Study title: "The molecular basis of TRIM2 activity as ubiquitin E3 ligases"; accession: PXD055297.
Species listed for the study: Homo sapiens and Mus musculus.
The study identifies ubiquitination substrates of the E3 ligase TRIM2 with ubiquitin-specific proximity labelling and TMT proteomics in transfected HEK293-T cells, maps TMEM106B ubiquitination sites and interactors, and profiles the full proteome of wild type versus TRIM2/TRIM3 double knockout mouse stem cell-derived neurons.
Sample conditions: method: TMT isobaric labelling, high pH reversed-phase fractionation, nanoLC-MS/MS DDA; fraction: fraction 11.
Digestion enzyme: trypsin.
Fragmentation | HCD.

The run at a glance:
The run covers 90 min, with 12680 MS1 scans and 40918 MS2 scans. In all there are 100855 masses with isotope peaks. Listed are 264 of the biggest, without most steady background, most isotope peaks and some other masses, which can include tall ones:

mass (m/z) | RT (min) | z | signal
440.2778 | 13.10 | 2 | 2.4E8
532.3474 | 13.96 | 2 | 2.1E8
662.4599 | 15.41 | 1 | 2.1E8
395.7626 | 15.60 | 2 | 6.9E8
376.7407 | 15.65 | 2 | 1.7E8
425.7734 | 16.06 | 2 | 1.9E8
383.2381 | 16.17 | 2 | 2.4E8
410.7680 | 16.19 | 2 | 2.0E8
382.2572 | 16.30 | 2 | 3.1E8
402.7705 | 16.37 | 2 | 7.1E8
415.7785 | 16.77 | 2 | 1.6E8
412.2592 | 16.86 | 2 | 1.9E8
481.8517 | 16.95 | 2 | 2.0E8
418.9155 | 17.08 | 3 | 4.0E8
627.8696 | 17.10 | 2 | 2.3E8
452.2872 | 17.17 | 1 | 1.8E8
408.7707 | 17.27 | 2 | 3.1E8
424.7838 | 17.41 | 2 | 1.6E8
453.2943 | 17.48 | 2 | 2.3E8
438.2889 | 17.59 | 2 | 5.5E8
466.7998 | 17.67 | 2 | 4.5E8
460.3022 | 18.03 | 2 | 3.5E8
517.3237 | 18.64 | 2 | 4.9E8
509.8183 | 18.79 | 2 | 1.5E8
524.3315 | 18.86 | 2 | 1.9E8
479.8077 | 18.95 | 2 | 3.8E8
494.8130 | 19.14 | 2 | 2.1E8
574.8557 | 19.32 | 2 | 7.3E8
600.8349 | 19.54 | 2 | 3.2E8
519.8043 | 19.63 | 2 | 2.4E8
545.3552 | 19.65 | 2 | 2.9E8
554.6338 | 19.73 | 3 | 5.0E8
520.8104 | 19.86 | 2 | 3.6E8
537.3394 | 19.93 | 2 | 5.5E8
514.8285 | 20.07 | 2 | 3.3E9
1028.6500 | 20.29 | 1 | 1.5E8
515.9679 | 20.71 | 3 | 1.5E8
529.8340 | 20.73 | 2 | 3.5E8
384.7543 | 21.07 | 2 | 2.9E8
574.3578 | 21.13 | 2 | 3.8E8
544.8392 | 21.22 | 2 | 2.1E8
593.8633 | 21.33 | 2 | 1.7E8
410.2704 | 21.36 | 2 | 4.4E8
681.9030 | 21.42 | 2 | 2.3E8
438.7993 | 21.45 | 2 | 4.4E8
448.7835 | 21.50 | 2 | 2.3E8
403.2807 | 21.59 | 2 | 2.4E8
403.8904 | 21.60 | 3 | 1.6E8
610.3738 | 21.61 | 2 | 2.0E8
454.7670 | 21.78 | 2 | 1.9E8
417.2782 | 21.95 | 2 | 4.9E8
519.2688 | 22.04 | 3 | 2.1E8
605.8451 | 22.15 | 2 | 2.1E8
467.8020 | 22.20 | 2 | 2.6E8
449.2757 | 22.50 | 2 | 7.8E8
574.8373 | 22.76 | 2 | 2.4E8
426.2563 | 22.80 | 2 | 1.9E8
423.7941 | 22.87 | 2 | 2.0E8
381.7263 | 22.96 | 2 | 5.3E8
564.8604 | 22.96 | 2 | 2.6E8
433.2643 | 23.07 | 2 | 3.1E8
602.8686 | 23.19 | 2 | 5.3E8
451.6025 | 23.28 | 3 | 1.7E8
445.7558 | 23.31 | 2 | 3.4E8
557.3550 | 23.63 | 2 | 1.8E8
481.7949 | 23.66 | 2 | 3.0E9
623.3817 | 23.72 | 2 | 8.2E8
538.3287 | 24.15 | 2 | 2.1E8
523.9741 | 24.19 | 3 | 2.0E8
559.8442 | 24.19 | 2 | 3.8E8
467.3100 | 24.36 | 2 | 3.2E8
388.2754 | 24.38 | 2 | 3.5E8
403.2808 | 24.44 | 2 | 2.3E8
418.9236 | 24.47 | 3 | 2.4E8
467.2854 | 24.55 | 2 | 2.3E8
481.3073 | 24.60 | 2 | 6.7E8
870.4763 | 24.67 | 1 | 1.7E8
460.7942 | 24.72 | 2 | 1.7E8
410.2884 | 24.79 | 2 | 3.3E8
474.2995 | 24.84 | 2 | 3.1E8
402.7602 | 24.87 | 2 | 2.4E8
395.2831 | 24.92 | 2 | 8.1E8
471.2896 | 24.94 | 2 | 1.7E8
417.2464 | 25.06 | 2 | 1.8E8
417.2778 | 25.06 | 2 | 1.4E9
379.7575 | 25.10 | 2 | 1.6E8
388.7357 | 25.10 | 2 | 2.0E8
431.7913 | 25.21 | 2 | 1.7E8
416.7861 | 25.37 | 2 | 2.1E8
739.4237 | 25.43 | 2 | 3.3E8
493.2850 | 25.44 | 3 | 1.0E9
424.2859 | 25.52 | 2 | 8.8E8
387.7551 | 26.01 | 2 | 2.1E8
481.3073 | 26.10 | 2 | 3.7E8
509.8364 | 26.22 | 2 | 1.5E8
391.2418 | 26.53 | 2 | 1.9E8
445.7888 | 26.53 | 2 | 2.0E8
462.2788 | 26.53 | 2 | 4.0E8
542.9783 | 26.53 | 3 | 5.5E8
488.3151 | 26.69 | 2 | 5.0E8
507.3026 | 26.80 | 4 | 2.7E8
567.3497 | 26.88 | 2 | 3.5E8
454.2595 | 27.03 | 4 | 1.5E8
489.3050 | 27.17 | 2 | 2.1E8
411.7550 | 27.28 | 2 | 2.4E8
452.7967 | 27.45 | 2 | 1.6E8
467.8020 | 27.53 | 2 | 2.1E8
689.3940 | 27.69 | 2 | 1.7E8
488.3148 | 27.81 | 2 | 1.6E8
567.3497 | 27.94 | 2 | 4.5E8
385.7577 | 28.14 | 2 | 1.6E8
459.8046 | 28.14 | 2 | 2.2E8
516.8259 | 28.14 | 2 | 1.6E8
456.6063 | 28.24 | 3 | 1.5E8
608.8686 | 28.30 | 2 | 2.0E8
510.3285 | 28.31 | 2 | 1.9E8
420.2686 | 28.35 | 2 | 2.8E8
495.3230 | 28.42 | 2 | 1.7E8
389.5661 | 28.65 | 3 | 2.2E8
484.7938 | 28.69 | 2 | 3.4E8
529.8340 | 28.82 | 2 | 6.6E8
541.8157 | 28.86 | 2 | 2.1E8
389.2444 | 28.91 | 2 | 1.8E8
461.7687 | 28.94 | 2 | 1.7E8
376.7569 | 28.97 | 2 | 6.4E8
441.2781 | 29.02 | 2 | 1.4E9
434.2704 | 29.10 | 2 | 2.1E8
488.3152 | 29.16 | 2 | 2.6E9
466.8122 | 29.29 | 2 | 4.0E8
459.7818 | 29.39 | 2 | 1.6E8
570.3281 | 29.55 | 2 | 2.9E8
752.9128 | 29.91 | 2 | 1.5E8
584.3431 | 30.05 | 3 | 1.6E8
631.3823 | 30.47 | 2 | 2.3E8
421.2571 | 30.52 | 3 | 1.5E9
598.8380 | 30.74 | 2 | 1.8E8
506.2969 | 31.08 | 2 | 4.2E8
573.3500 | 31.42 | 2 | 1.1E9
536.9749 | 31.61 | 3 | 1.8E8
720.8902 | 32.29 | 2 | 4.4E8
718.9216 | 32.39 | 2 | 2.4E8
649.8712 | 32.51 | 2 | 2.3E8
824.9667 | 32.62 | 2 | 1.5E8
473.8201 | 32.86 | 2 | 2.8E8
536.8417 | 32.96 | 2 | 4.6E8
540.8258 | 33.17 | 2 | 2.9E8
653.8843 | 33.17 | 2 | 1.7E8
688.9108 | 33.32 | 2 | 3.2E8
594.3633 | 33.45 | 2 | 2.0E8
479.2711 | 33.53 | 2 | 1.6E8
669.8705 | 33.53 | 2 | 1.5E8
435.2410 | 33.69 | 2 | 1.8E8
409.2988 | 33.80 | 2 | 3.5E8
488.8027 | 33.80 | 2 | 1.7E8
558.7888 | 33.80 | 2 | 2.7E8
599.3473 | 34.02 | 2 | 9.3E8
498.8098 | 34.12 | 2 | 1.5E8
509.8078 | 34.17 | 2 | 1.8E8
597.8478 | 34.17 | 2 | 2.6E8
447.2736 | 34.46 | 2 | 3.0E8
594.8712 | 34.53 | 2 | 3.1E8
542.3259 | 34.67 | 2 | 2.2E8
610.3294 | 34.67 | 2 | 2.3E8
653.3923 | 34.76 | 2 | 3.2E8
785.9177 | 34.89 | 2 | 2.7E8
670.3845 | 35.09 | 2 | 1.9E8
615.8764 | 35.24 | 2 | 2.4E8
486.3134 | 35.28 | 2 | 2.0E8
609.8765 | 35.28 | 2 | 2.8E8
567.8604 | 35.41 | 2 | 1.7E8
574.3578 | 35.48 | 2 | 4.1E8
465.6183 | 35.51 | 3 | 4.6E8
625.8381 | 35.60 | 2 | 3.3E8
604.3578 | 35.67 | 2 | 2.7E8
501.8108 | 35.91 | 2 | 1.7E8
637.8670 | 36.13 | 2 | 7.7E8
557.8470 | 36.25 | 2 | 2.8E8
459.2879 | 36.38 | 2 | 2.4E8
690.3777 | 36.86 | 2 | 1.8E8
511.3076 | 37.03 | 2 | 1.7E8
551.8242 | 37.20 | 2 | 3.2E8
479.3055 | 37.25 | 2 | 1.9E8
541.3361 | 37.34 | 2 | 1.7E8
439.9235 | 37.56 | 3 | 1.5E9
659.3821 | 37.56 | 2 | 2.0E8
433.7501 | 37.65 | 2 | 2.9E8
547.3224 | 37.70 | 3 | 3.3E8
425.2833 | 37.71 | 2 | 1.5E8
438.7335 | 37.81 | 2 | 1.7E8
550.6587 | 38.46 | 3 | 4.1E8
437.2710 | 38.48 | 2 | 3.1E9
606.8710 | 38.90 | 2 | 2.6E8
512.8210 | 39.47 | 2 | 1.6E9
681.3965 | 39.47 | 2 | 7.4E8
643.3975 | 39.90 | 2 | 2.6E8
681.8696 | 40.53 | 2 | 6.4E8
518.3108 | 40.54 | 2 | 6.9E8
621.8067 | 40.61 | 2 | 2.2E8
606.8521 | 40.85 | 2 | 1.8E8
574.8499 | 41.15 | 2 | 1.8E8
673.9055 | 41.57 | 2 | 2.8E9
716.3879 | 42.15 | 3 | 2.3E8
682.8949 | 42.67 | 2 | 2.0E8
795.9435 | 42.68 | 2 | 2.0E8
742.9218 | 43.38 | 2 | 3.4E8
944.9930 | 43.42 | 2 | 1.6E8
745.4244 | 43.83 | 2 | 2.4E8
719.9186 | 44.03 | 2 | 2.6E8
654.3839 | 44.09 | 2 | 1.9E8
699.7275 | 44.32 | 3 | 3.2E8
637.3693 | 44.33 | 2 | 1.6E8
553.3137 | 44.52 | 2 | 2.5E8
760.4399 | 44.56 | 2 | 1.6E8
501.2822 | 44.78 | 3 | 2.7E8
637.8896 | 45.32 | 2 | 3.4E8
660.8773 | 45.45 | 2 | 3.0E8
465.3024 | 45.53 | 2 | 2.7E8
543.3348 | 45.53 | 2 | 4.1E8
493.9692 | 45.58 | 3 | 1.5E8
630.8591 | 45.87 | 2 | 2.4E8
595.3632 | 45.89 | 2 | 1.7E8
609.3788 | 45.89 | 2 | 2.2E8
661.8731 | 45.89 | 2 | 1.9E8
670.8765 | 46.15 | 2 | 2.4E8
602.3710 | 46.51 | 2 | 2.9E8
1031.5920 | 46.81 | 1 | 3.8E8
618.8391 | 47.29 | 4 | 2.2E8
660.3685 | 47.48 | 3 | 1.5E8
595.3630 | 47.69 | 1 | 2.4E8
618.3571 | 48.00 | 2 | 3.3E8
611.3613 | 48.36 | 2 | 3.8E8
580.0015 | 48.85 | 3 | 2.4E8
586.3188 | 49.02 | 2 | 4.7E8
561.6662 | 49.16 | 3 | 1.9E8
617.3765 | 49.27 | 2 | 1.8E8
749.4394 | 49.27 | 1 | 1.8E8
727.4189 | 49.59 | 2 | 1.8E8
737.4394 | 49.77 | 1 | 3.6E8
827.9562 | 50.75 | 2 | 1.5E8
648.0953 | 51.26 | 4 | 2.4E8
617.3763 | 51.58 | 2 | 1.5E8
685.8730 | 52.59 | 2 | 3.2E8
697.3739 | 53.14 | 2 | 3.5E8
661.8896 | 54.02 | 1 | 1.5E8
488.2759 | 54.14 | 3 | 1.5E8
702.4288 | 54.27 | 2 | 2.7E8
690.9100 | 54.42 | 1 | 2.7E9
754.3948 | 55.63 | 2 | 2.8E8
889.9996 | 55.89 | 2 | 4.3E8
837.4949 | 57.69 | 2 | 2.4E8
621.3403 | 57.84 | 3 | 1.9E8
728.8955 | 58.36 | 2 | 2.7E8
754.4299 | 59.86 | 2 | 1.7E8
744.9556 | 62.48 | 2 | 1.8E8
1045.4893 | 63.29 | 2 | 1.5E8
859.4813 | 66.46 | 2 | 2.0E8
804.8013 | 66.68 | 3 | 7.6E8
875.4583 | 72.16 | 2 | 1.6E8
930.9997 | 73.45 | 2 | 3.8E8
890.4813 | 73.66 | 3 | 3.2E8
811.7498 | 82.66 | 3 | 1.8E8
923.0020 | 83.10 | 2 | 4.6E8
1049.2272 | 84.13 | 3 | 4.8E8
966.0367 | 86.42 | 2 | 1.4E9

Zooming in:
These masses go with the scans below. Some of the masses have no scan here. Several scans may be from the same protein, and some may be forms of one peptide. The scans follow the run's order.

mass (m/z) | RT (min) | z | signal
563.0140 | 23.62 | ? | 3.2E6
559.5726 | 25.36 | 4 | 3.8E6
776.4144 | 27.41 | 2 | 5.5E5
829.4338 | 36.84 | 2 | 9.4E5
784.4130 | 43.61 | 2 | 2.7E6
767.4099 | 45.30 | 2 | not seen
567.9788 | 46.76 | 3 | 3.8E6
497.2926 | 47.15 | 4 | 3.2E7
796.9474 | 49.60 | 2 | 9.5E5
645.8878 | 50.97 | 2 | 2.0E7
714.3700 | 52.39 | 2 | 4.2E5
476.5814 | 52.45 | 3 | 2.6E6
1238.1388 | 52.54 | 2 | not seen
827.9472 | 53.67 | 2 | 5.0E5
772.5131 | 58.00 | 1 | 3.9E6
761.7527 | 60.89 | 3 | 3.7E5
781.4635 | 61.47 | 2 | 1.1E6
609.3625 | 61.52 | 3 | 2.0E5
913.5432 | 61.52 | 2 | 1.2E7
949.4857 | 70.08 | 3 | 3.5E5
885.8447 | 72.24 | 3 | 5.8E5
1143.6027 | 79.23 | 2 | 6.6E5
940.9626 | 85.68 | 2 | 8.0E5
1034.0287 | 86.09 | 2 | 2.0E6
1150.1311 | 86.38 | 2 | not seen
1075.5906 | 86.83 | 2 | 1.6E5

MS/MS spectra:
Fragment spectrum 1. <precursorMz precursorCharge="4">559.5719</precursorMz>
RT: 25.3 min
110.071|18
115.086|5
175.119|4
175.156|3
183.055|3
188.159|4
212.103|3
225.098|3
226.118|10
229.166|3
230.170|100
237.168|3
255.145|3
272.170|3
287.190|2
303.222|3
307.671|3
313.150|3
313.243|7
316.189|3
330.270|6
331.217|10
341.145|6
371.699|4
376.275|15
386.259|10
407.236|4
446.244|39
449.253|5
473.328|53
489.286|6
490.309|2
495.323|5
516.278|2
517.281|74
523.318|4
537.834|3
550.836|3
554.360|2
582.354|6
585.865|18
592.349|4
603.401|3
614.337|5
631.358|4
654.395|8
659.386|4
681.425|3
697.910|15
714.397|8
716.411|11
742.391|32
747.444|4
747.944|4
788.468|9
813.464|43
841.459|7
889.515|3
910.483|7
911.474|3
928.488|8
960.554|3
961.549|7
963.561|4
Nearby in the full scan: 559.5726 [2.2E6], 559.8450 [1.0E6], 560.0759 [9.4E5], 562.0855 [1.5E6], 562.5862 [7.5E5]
Assigned peaks:
ion	m/z
y1	376.275
y2	473.328
y2++	237.168
y4	659.386
y5	716.411
y6	813.464
y6++	407.236
y7++	585.865
y8++	654.395
y9++	697.910
y10++	747.444
b1	331.217
b2	446.244
b3	517.281
b4	614.337
b5	742.391
b6	841.459
b7	928.488
b7-H2O	910.483
a1	303.222
a3	489.286
a5	714.397
int PGG	212.103
int SH	225.098
int PQ	226.118
int PGGE	341.145
int HK(tmt)	495.323
int SHK(tmt)	582.354
int VSHK(tmt)	681.425
H immonium	110.071
whole tag	230.170
y10++ 13C	747.944
Plausible peptides:
#1 (tmt)-TDAPQVSHK(tmt)PGGEPK(tmt), 0.99

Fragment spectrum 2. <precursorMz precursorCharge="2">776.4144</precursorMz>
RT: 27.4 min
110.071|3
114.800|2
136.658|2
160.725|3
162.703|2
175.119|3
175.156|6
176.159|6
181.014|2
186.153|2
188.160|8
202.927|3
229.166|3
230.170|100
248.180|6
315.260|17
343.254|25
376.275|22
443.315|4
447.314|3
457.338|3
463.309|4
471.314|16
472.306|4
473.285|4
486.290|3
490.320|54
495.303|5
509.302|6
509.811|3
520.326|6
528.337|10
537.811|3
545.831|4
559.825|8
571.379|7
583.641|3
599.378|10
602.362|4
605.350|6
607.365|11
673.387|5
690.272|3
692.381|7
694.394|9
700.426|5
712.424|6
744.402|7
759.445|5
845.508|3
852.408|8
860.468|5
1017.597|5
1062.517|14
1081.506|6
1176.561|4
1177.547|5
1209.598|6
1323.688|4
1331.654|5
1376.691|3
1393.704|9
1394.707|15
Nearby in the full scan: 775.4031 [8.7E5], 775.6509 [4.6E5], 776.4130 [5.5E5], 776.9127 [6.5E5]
Assigned peaks:
ion	m/z
y1	376.275
y2	490.320
y3	605.350
y4	692.381
y5	852.408
y8	1081.506
b1	343.254
b2	471.314
b3	528.337
b4	599.378
b5	700.426
b8	1062.517
b9	1176.561
y2-NH3	473.285
a1	315.260
a2	443.315
a4	571.379
whole tag	230.170
Plausible peptides:
#1 (tmt)-LQGATC(cam)SN(deam)NK(tmt), 0.99

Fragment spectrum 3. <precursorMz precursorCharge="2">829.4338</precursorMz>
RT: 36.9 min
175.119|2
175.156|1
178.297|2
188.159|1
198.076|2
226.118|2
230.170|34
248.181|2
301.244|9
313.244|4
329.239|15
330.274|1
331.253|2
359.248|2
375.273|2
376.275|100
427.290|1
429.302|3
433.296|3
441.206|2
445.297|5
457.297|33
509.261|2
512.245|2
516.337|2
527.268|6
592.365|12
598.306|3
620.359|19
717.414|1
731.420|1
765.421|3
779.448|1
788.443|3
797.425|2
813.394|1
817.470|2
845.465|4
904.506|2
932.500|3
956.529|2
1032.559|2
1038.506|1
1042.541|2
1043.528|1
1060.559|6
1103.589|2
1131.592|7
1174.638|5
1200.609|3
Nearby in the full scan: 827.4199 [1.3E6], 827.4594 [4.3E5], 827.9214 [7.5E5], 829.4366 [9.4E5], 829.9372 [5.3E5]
Assigned peaks:
ion	m/z
y1	376.275
y2	527.268
y3	598.306
y5	813.394
y7	1038.506
b1	329.239
b2	457.297
b3	620.359
b4	717.414
b5	845.465
b6	932.500
b7	1060.559
b8	1131.592
y1-NH3	359.248
y2-H2O	509.261
b7-H2O	1042.541
b7-NH3	1043.528
a1	301.244
a2	429.302
a3	592.365
a5	817.470
a6	904.506
a7	1032.559
int PQ	226.118
int PQSQ	441.206
int PQSQA	512.245
whole tag	230.170
Plausible peptides:
#1 (tmt)-VQYPQSQAC(triox)K(tmt), 0.90

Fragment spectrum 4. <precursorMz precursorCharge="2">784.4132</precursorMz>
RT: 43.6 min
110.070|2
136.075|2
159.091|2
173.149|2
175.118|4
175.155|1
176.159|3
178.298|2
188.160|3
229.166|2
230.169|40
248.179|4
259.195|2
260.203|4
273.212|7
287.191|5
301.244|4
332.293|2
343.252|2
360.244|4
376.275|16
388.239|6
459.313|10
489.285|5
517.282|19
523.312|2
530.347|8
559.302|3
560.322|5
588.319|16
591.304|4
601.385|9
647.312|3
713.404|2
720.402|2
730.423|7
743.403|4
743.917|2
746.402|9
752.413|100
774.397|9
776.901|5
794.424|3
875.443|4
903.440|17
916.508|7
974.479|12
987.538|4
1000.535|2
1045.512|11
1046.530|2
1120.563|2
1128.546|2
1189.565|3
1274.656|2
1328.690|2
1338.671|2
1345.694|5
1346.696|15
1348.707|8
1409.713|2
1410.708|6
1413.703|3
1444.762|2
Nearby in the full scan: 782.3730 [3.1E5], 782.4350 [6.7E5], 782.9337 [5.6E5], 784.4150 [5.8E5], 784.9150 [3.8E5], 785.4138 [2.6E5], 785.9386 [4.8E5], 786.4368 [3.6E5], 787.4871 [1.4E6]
Assigned peaks:
ion	m/z
y1	376.275
y2	523.312
y5	794.424
b1	287.191
b2	388.239
b3	517.282
b4	588.319
b5	774.397
b6	903.440
b7	974.479
b8	1045.512
y2-CH4SO	459.313
y3-CH4SO	530.347
y4-CH4SO	601.385
y6-CH4SO	916.508
y7-CH4SO	987.538
b9-CH4SO	1128.546
a1	259.195
a2	360.244
a3	489.285
a4	560.322
a5	746.402
a6	875.443
parent-CH4SO++	752.413
W immonium	159.091
whole tag	230.169
Plausible peptides:
#1 (tmt)-GTEAWEAAM(ox)K(tmt), 0.99

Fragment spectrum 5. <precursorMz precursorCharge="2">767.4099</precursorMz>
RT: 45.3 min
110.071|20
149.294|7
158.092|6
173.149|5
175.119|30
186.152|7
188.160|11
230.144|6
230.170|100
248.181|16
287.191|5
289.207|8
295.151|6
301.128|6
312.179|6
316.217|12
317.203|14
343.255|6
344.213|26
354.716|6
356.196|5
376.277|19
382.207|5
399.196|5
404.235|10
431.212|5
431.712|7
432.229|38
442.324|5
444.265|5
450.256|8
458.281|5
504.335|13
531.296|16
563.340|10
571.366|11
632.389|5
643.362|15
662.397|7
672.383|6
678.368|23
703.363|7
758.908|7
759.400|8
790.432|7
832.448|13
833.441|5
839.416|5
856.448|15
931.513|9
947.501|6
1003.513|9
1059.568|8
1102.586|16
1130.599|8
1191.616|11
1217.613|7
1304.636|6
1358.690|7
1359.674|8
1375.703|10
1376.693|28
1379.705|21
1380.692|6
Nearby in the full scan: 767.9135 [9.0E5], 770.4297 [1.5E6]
Assigned peaks:
ion	m/z
y1	175.119
y2	312.179
y6	759.400
y7	856.448
y8	1003.513
y9	1102.586
y10	1217.613
b1	317.203
b2	432.229
b3	531.296
b4	678.368
b6	832.448
b7	931.513
b8	1059.568
b10	1359.674
y1-NH3	158.092
y2-NH3	295.151
y7-NH3	839.416
a1	289.207
a2	404.235
int PGVQ	382.207
H immonium	110.071
whole tag	230.170
Plausible peptides:
#1 (tmt)-SDVFPGVQYHR, 0.90

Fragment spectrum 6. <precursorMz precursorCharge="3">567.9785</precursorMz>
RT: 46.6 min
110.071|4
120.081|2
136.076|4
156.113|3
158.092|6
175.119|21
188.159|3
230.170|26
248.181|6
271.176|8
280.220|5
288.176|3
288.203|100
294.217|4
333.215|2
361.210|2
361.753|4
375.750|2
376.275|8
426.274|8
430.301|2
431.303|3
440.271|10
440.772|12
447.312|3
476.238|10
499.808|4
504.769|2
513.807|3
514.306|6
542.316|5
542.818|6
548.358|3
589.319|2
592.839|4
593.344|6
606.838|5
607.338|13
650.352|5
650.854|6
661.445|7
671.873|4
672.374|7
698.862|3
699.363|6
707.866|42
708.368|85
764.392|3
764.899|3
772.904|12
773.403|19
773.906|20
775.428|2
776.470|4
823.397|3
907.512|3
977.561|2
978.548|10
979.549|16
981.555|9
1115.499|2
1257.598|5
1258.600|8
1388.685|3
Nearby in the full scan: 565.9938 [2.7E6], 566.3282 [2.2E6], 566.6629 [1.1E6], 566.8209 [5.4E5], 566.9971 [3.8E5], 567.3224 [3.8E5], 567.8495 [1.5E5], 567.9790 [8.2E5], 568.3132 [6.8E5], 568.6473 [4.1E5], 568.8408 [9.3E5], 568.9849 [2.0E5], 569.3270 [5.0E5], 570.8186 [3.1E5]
Assigned peaks:
ion	m/z
y1	175.119
y2	288.203
y7	823.397
y9	1115.499
b1++	294.217
b2++	375.750
b3++	440.271
b4++	513.807
b5++	542.316
b6++	606.838
b7++	650.352
b8++	707.866
y1-NH3	158.092
y2-NH3	271.176
b8-H2O++	698.862
F immonium	120.081
Y immonium	136.076
whole tag	230.170
b5++ 13C	542.818
b7++ 13C	650.854
Plausible peptides:
#1 (tmt)-K(tmt)YEFGESDLR, 0.99

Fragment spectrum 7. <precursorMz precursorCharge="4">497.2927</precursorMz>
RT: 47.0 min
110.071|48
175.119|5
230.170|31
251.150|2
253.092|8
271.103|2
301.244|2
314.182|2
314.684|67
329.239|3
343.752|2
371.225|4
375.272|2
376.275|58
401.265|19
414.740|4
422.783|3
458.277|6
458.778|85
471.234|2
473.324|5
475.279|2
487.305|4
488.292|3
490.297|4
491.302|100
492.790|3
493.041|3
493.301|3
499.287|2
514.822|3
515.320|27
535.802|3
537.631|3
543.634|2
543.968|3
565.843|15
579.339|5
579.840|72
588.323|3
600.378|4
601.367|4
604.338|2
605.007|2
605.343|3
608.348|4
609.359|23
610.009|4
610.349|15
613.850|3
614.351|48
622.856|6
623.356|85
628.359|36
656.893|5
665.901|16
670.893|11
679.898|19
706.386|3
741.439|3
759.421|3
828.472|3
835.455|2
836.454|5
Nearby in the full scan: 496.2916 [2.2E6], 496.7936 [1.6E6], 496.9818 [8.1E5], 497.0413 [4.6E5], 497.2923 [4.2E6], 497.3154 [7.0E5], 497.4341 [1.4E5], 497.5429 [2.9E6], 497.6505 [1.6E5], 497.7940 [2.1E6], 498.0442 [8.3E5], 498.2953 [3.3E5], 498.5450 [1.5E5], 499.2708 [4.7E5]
Assigned peaks:
ion	m/z
y1	376.275
y2	491.302
y3	628.359
y3++	314.684
y4	741.439
y4++	371.225
y5	828.472
y5++	414.740
y7++	535.802
b1	329.239
b2++	343.752
b3++	401.265
b4++	458.778
b5++	515.320
b6++	579.840
b7++	623.356
b8++	679.898
b9+++	499.287
b10+++	537.631
y3-H2O	610.349
b7-H2O++	614.351
b8-H2O++	670.893
a1	301.244
parent-H2O++++	492.790
int LH	251.150
int HD	253.092
H immonium	110.071
whole tag	230.170
parent-H2O++++ 13C	493.041
Plausible peptides:
#1 (tmt)-VK(tmt)DDIESLHDK(tmt), 0.99

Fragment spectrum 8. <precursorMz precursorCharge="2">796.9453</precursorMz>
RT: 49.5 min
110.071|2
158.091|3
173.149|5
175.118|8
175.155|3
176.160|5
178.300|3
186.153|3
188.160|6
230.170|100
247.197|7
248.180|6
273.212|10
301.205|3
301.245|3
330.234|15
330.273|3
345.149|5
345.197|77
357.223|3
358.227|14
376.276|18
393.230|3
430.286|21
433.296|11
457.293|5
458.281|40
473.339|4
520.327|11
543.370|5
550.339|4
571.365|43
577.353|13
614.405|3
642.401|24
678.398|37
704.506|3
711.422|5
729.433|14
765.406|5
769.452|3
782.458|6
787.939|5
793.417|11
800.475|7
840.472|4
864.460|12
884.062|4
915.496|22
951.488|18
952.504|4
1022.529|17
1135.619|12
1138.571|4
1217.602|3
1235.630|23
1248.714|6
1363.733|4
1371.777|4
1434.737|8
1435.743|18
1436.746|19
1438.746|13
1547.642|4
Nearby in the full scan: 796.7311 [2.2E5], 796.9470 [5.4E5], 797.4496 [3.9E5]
Assigned peaks:
ion	m/z
y1	376.276
y2	433.296
y3	520.327
y4	577.353
y5	678.398
y6	793.417
y7	864.460
y8	951.488
y9	1022.529
y10	1135.619
b1	345.197
b2	458.281
b3	571.365
b4	642.401
b5	729.433
b6	800.475
b7	915.496
b5-H2O	711.422
b6-H2O	782.458
a2	430.286
a3	543.370
a4	614.405
parent-H2O++	787.939
whole tag	230.170
Plausible peptides:
#1 (tmt)-DILASADTGSGK(tmt), 0.99

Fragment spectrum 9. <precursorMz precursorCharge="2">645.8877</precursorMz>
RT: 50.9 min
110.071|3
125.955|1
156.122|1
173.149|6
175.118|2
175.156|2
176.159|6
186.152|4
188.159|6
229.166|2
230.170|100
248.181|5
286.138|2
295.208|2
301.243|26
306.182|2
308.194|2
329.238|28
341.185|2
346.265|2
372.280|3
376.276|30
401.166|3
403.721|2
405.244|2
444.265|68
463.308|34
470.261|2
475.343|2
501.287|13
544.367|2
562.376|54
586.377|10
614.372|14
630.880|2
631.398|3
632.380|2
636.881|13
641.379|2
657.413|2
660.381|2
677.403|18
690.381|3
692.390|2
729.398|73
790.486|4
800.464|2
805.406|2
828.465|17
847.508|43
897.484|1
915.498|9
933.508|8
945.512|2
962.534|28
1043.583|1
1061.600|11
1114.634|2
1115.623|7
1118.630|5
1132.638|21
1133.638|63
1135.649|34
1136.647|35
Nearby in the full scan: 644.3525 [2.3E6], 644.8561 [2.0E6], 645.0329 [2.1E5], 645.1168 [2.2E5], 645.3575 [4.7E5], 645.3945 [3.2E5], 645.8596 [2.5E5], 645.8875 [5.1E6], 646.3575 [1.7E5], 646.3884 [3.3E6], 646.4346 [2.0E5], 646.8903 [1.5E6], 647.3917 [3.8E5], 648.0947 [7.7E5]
Assigned peaks:
ion	m/z
y1	376.276
y2	463.308
y3	562.376
y4	677.403
y5	790.486
y6	847.508
y7	962.534
b1	329.238
b2	444.265
b3	501.287
b4	614.372
b5	729.398
b6	828.465
b7	915.498
y3-H2O	544.367
y4-NH3	660.381
y7-NH3	945.512
b7-H2O	897.484
a1	301.243
a4	586.377
parent-H2O++	636.881
int DGL	286.138
int DGLD	401.166
whole tag	230.170
Plausible peptides:
#1 (tmt)-VDGLDVSK(tmt), 0.99

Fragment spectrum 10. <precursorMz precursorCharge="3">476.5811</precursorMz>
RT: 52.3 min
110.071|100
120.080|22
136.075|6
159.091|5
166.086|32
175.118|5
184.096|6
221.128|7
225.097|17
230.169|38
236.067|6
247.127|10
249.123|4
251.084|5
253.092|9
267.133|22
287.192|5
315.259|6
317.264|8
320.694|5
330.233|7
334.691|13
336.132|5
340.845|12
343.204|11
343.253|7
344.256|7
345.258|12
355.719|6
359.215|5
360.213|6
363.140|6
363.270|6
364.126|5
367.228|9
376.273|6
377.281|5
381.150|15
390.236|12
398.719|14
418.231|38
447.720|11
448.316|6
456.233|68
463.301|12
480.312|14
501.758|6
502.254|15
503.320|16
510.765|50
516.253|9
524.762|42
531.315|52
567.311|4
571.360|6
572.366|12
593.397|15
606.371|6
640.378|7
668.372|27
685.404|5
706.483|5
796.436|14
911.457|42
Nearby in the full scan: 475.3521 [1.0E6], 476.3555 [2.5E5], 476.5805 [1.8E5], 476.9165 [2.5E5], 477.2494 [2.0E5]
Assigned peaks:
ion	m/z
y1	166.086
y2	267.133
b1	287.192
b2	418.231
b3	531.315
b4	668.372
b4++	334.691
b5	796.436
b5++	398.719
b6	911.457
b6++	456.233
b7++	524.762
y2-H2O	249.123
b6-NH3++	447.720
b7-NH3++	516.253
a2	390.236
a3	503.320
a4	640.378
int DH-CO	225.097
int DH	253.092
int HQD	381.150
H immonium	110.071
F immonium	120.080
whole tag	230.169
Plausible peptides:
#1 (tmt)-GMLHQDHITF, 0.99

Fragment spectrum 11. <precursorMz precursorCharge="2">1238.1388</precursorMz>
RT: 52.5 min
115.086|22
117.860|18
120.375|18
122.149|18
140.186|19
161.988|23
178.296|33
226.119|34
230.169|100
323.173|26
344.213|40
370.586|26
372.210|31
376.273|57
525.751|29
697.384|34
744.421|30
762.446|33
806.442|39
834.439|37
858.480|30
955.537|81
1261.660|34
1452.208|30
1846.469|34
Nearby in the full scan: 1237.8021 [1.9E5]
Assigned peaks: -
Plausible peptides: no peptide assigned

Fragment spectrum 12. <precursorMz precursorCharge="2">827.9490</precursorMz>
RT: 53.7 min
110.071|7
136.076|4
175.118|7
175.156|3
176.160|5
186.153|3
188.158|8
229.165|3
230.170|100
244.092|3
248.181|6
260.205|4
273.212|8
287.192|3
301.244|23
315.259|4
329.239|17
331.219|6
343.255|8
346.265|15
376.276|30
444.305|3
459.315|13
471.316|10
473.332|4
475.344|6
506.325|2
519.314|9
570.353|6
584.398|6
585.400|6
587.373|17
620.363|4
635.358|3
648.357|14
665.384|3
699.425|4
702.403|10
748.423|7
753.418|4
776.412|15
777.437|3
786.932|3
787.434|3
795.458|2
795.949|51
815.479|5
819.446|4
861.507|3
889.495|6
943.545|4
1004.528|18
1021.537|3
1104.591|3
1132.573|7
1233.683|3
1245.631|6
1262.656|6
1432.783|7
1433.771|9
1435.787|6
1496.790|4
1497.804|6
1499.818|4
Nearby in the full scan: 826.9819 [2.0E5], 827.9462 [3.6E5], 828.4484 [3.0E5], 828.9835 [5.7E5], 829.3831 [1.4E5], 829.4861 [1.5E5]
Assigned peaks:
ion	m/z
y1	376.276
b1	329.239
b2	519.314
b3	648.357
b4	776.412
b5	889.495
b6	1004.528
b7	1132.573
y2-CH4SO	459.315
y3-CH4SO	587.373
y4-CH4SO	702.403
y5-CH4SO	815.479
y6-CH4SO	943.545
y8-CH4SO	1262.656
a1	301.244
a3	620.363
a4	748.423
a5	861.507
a7	1104.591
parent-CH4SO++	795.949
parent-NH3++	819.446
whole tag	230.170
Plausible peptides:
#1 (tmt)-VW(kyn)EQIDQM(ox)K(tmt), 0.90

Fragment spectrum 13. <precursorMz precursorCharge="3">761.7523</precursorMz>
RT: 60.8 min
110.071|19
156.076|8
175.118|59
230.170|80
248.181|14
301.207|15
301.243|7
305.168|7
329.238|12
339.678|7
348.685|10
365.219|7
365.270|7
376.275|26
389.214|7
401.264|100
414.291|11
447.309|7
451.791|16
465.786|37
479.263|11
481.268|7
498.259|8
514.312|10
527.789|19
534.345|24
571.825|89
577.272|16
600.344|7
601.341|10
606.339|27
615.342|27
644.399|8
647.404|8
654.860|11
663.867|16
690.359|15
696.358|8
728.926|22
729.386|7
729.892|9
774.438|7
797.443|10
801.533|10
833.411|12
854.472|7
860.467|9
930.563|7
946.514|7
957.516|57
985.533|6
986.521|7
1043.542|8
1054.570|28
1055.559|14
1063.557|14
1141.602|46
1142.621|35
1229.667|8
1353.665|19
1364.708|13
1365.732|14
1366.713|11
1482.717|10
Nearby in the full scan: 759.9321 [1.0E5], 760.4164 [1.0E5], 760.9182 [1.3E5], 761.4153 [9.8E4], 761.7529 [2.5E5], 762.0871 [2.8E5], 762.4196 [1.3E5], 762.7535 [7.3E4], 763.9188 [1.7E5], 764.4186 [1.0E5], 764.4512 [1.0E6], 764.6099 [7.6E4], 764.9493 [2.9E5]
Assigned peaks:
ion	m/z
y1	175.118
y3	389.214
y5	577.272
y6	690.359
y8	860.467
y9	957.516
y9++	479.263
y10	1054.570
y10++	527.789
y11	1141.602
y14	1482.717
b1	329.238
b3++	401.264
b4	930.563
b4++	465.786
b5++	514.312
b6++	571.825
b7	1229.667
b7++	615.342
b8++	663.867
b11++	797.443
b7-H2O++	606.339
b8-H2O++	654.860
a1	301.243
int PPVA	365.219
whole tag	230.170
Plausible peptides:
#1 (tmt)-VK(tmt)DEPDSPPVALGMVDR, 0.99

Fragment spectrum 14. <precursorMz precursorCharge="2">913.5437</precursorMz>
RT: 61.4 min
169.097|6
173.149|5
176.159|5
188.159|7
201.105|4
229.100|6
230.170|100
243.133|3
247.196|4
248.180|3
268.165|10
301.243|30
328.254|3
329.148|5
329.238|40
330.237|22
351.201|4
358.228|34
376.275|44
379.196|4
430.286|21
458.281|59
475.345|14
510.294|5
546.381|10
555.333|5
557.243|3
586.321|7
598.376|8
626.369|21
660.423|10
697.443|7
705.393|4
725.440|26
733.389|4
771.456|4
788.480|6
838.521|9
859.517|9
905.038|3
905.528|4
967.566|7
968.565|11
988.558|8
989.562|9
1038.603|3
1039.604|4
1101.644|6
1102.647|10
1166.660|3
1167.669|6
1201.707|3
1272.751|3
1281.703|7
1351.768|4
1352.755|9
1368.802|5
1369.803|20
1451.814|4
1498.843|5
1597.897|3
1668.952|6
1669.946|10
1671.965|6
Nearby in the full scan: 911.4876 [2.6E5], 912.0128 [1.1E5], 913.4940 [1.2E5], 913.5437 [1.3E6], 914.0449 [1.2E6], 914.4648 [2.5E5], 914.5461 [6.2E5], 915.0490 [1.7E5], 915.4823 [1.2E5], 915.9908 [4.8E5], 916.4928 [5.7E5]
Assigned peaks:
ion	m/z
y1	376.275
y2	475.345
y3	546.381
y4	660.423
y5	788.480
y6	859.517
y7	988.558
y8	1101.644
y11	1368.802
b1	329.238
b2	458.281
b3	555.333
b4	626.369
b5	725.440
b6	838.521
b7	967.566
b8	1038.603
b9	1166.660
y5-NH3	771.456
a1	301.243
a2	430.286
a4	598.376
a5	697.443
int PA	169.097
int IE	243.133
int PAV	268.165
int EAQ	329.148
int PAVIE	510.294
whole tag	230.170
y7 13C	989.562
Plausible peptides:
#1 (tmt)-VEPAVIEAQNAVK(tmt), 0.99

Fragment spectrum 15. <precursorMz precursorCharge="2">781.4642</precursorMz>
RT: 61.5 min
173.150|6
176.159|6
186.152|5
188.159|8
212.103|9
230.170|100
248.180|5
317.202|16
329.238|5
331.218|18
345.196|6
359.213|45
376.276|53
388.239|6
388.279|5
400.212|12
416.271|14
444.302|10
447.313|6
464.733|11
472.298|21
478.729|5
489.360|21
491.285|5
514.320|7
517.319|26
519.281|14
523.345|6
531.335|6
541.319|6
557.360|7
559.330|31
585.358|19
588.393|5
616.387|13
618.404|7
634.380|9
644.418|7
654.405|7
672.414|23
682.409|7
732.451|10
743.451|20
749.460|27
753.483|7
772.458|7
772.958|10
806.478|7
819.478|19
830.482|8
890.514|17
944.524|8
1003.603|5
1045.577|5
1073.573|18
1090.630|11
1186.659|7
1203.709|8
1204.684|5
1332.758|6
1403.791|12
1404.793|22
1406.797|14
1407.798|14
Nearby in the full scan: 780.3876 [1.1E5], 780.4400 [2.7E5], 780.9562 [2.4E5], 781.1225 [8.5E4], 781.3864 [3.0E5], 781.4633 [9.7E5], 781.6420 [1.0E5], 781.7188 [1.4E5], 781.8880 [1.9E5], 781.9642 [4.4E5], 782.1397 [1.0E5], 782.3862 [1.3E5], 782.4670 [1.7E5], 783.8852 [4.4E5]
Assigned peaks:
ion	m/z
y1	376.276
y2	489.360
y3	618.404
y4	732.451
y5	819.478
y6	890.514
y7	1003.603
y8	1090.630
y9	1203.709
b1	359.213
b2	472.298
b3	559.330
b4	672.414
b5	743.451
b6	830.482
b7	944.524
b8	1073.573
b9	1186.659
b3-H2O	541.319
b4-H2O	654.405
a1	331.218
a2	444.302
a3	531.335
a4	644.418
a8	1045.577
parent-H2O++	772.458
parent-NH3++	772.958
whole tag	230.170
Plausible peptides:
#1 (tmt)-ELSLASNELK(tmt), 0.99

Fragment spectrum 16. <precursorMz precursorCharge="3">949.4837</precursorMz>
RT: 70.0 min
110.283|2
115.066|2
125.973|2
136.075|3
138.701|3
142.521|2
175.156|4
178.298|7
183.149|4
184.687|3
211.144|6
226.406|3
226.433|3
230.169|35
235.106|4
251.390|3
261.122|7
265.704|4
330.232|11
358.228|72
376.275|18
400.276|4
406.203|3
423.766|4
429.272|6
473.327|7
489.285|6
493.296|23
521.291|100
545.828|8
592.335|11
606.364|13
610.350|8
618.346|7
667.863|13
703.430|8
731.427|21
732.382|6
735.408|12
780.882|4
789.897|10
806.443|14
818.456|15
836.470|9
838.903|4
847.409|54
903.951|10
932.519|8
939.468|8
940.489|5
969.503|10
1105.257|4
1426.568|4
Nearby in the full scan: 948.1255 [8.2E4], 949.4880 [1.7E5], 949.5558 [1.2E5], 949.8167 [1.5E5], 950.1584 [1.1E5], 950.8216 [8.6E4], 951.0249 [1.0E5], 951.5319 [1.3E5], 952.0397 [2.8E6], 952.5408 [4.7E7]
Assigned peaks:
ion	m/z
y1	376.275
y3	606.364
y4	735.408
y5	806.443
y6	969.503
b3++	423.766
b4++	489.285
b5++	545.828
b6++	610.350
b7++	667.863
b8++	732.382
b9++	789.897
b10++	847.409
b11++	903.951
b12++	939.468
b10-NH3++	838.903
Y immonium	136.075
whole tag	230.169
Plausible peptides:
#1 (tmt)-K(tmt)MQMLEDEDDLAYAETEK(tmt), 0.99

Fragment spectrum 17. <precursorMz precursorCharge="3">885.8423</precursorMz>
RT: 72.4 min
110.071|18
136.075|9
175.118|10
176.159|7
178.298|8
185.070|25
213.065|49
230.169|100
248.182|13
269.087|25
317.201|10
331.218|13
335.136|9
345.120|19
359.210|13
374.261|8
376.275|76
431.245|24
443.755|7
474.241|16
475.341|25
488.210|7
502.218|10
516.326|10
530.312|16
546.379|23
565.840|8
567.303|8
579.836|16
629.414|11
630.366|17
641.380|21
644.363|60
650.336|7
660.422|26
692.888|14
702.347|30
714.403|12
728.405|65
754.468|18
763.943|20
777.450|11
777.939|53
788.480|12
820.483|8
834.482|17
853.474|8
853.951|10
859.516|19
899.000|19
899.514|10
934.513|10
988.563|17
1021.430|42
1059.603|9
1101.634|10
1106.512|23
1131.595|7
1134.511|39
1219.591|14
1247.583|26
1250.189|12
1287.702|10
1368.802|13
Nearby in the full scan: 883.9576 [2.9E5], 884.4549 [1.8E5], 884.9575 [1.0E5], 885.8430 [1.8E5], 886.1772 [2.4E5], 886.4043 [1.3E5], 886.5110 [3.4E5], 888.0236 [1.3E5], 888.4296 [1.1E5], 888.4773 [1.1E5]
Against scan 14, the neutral mass is about 829.43 Da heavier. Shared peaks include that scan's y2, y3, y4, y5, y6, y7, y8 and y11. Moved by the same mass: that scan's b2 to 1287.702 (b7 here).
Assigned peaks:
ion	m/z
y1	376.275
y2	475.341
y3	546.379
y4	660.422
y5	788.480
y6	859.516
y7	988.563
y8	1101.634
y11	1368.802
b1	359.210
b2	474.241
b4	702.347
b5	1059.603
b5++	530.312
b6++	579.836
b7	1287.702
b7++	644.363
b8++	692.888
b9++	728.405
b10++	777.939
b11++	834.482
b12++	899.000
b13++	934.513
a1	331.218
whole tag	230.169
Plausible peptides:
#1 (tmt)-EDLDK(tmt)VEPAVIEAQNAVK(tmt), 0.99

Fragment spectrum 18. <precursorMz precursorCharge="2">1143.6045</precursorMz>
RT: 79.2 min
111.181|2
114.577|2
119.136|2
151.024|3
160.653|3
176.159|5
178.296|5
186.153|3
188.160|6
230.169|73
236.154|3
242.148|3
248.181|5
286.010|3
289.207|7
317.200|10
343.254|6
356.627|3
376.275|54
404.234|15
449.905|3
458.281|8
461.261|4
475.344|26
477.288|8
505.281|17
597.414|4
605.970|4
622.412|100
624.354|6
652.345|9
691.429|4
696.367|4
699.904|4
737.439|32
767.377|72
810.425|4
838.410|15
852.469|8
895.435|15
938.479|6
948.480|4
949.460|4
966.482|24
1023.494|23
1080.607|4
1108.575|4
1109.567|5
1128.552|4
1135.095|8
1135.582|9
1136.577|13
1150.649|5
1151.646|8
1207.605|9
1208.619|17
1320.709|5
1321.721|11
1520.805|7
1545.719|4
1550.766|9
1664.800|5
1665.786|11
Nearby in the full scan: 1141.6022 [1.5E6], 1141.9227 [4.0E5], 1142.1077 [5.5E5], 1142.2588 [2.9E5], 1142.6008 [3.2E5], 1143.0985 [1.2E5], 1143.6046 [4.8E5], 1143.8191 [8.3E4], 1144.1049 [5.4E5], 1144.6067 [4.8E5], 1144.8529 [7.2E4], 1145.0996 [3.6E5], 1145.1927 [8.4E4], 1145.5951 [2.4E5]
Assigned peaks: -
Plausible peptides: unassigned

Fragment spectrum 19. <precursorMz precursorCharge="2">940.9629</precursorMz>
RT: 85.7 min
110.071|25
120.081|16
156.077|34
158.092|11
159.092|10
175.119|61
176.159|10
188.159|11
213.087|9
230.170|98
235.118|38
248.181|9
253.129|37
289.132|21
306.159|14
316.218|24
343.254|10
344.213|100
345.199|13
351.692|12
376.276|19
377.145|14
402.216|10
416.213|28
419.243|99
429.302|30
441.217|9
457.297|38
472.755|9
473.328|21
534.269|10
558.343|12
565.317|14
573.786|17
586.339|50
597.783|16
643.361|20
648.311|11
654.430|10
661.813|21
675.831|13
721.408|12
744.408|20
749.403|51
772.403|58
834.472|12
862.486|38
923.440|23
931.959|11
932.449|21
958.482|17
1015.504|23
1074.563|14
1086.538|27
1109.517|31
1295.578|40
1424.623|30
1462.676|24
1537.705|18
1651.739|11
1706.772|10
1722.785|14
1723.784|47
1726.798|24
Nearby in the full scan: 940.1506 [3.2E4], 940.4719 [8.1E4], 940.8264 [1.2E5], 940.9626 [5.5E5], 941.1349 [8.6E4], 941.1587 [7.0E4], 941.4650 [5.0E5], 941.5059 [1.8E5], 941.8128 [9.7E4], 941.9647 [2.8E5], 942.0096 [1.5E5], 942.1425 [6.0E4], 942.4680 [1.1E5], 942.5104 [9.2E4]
Assigned peaks:
ion	m/z
y1	175.119
y2	306.159
y3	419.243
y4	534.269
y5	648.311
y8	923.440
y9	1109.517
y11	1295.578
y12	1424.623
y13	1537.705
b1	344.213
b2	457.297
b3	586.339
b4	643.361
b5	772.403
b6	958.482
b7	1015.504
b8	1086.538
b11	1462.676
y1-NH3	158.092
y2-NH3	289.132
y3-NH3	402.216
a1	316.218
a2	429.302
a3	558.343
a5	744.408
parent-H2O++	931.959
parent-NH3++	932.449
int FND	377.145
F immonium	120.081
W immonium	159.092
whole tag	230.170
Plausible peptides:
#1 (tmt)-NIEGEWGAFNDIMR, 0.99

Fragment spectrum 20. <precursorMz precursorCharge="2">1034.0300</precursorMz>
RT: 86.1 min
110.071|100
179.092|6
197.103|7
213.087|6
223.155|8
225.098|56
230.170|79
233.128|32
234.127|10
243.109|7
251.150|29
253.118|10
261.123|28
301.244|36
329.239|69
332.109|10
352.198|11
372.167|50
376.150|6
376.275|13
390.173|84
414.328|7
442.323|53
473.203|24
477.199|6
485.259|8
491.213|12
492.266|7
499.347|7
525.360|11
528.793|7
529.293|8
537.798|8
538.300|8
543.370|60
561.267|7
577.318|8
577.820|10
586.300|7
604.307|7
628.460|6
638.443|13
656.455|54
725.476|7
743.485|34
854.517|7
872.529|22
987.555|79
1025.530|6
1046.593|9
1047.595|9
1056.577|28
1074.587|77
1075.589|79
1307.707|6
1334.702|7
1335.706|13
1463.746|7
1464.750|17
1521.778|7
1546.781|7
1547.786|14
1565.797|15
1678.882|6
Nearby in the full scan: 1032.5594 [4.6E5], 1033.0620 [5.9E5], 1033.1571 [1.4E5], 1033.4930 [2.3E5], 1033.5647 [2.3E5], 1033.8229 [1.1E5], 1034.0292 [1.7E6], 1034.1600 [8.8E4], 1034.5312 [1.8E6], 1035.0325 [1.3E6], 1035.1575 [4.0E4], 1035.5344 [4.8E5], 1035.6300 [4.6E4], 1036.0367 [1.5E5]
Assigned peaks:
ion	m/z
y2	253.118
y3	390.173
y5	604.307
b1	329.239
b2	442.323
b3	543.370
b4	656.455
b5	743.485
b6	872.529
b7	987.555
b8	1074.587
b10	1334.702
b11	1463.746
y3-H2O	372.167
y5-H2O	586.300
b3-H2O	525.360
b4-H2O	638.443
b5-H2O	725.476
b6-H2O	854.517
b8-H2O	1056.577
b12-H2O	1546.781
a1	301.244
a2	414.328
a4	628.460
a8	1046.593
int HS-CO	197.103
int LH-CO	223.155
int HS	225.098
int PY-CO	233.128
int LH	251.150
int PY	261.123
int SED	332.109
int TLH	352.198
int SPYE	477.199
int PYET	491.213
H immonium	110.071
whole tag	230.170
a8 13C	1047.595
b8 13C	1075.589
Plausible peptides:
#1 (tmt)-VLTLSEDSPYETLHSF, 0.99

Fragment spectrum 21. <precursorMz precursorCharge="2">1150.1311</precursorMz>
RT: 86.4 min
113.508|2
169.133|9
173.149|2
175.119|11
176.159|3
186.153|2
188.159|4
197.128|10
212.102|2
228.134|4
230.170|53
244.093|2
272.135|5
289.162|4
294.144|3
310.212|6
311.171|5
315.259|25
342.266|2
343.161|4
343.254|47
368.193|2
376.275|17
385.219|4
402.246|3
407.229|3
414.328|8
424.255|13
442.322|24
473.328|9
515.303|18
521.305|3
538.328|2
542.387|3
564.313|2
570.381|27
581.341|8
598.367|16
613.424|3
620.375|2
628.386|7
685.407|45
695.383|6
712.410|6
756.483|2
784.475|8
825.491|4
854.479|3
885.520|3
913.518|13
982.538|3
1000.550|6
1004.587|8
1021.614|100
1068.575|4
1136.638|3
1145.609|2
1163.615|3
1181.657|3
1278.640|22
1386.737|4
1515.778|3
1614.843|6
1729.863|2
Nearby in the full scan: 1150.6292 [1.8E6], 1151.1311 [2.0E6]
Assigned peaks:
ion	m/z
y1	175.119
y2	289.162
y3	402.246
y5	598.367
y6	712.410
y7	825.491
y9	1021.614
y10	1136.638
y12	1386.737
y13	1515.778
y14	1614.843
y15	1729.863
b1	343.254
b2	442.322
b3	570.381
b4	685.407
b5	784.475
b6	913.518
b7	1000.550
b8	1163.615
b9	1278.640
y2-NH3	272.135
y3-NH3	385.219
y5-NH3	581.341
y6-NH3	695.383
y9-NH3	1004.587
b7-H2O	982.538
b8-H2O	1145.609
a1	315.259
a2	414.328
a3	542.387
a5	756.483
a6	885.520
int PV-CO	169.133
int PV	197.128
int NP	212.102
int VQ	228.134
int QD	244.093
int PVL	310.212
int NPV	311.171
int VQD	343.161
int PVLN	424.255
int PVLNP	521.305
int PVLNPV	620.375
whole tag	230.170
Plausible peptides:
#1 (tmt)-LVQDVESYDPVLNPVLNR, 0.99

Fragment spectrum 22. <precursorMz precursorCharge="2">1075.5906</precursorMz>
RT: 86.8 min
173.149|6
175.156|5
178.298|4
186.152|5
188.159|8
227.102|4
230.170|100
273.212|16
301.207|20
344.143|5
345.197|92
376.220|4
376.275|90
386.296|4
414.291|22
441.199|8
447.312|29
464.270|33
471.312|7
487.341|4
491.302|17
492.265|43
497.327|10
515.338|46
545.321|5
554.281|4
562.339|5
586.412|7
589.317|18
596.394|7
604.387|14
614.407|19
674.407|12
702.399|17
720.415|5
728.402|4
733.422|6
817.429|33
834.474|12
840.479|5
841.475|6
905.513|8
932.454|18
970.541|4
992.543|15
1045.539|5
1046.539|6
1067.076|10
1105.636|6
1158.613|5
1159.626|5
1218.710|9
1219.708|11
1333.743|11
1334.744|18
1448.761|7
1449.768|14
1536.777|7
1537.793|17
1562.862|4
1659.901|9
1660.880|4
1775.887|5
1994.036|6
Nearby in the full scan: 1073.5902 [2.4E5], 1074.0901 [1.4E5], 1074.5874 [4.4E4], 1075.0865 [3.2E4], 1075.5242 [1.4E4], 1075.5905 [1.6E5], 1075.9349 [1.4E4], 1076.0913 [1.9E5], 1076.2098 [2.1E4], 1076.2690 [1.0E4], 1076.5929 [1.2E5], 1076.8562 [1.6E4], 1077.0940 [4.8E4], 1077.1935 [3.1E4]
Assigned peaks:
ion	m/z
y1	376.275
y2	491.302
y3	604.387
y4	733.422
y5	834.474
y6	905.513
y7	992.543
y8	1105.636
y9	1218.710
y10	1333.743
y11	1448.761
b1	345.197
b2	492.265
b3	589.317
b4	702.399
b5	817.429
b6	932.454
b7	1045.539
b8	1158.613
a2	464.270
a4	674.407
parent-NH3++	1067.076
int LN(deam)D	344.143
int PLN(deam)D	441.199
int PLN(deam)DL	554.281
whole tag	230.170
y9 13C	1219.708
Plausible peptides:
#1 (tmt)-DFPLN(deam)DLLSATELDK(tmt), 0.99

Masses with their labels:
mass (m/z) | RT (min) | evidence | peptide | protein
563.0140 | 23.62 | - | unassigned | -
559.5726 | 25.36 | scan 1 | (tmt)-TDAPQVSHK(tmt)PGGEPK(tmt) | Dync1h1
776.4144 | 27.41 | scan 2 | (tmt)-LQGATC(cam)SN(deam)NK(tmt) | Dync1h1
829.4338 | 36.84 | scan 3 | (tmt)-VQYPQSQAC(triox)K(tmt) | Dync1h1
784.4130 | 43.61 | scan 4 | (tmt)-GTEAWEAAM(ox)K(tmt) | Dync1h1
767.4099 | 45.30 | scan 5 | (tmt)-SDVFPGVQYHR | Dync1h1
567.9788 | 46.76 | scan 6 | (tmt)-K(tmt)YEFGESDLR | Dync1h1
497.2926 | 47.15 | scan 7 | (tmt)-VK(tmt)DDIESLHDK(tmt) | Dync1h1
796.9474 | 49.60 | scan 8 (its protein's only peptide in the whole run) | (tmt)-DILASADTGSGK(tmt) | Ddx59 (rests on one peptide)
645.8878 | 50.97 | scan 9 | (tmt)-VDGLDVSK(tmt) | Dync1h1
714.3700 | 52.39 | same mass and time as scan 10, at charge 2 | (tmt)-GMLHQDHITF | Dync1h1
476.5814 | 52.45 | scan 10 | (tmt)-GMLHQDHITF | Dync1h1
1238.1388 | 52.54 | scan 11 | unassigned | -
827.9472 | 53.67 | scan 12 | (tmt)-VW(kyn)EQIDQM(ox)K(tmt) | Dync1h1
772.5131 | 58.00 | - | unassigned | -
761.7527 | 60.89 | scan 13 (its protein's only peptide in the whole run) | (tmt)-VK(tmt)DEPDSPPVALGMVDR | Srebf2 (rests on one peptide)
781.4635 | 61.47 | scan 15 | (tmt)-ELSLASNELK(tmt) | Rnh1
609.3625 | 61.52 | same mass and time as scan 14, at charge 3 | (tmt)-VEPAVIEAQNAVK(tmt) | Dync1h1
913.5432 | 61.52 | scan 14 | (tmt)-VEPAVIEAQNAVK(tmt) | Dync1h1
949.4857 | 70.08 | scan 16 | (tmt)-K(tmt)MQMLEDEDDLAYAETEK(tmt) | Dync1h1
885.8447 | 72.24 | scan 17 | (tmt)-EDLDK(tmt)VEPAVIEAQNAVK(tmt) | Dync1h1
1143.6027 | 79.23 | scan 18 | unassigned | -
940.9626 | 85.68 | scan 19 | (tmt)-NIEGEWGAFNDIMR | Dync1h1
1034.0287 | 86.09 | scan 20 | (tmt)-VLTLSEDSPYETLHSF | Dync1h1
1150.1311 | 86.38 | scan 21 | (tmt)-LVQDVESYDPVLNPVLNR | Dync1h1
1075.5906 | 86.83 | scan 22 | (tmt)-DFPLN(deam)DLLSATELDK(tmt) | Dync1h1

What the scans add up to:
- Scans 1, 2, 3, 4, 5, 6, 7, 9, 10, 12, 14, 16, 17, 19, 20, 21 and 22: 17 peptides of Cytoplasmic dynein 1 heavy chain 1 (Dync1h1, Q9JHU4). These scans cover residues 135-150, 336-350, 531-538, 540-549, 610-620, 623-632, 938-952, 1211-1224, 1337-1345, 2160-2170, 3278-3295, 3632-3649, 3872-3881, 4202-4211, 4343-4360 and 4563-4572 of its 4644 residues.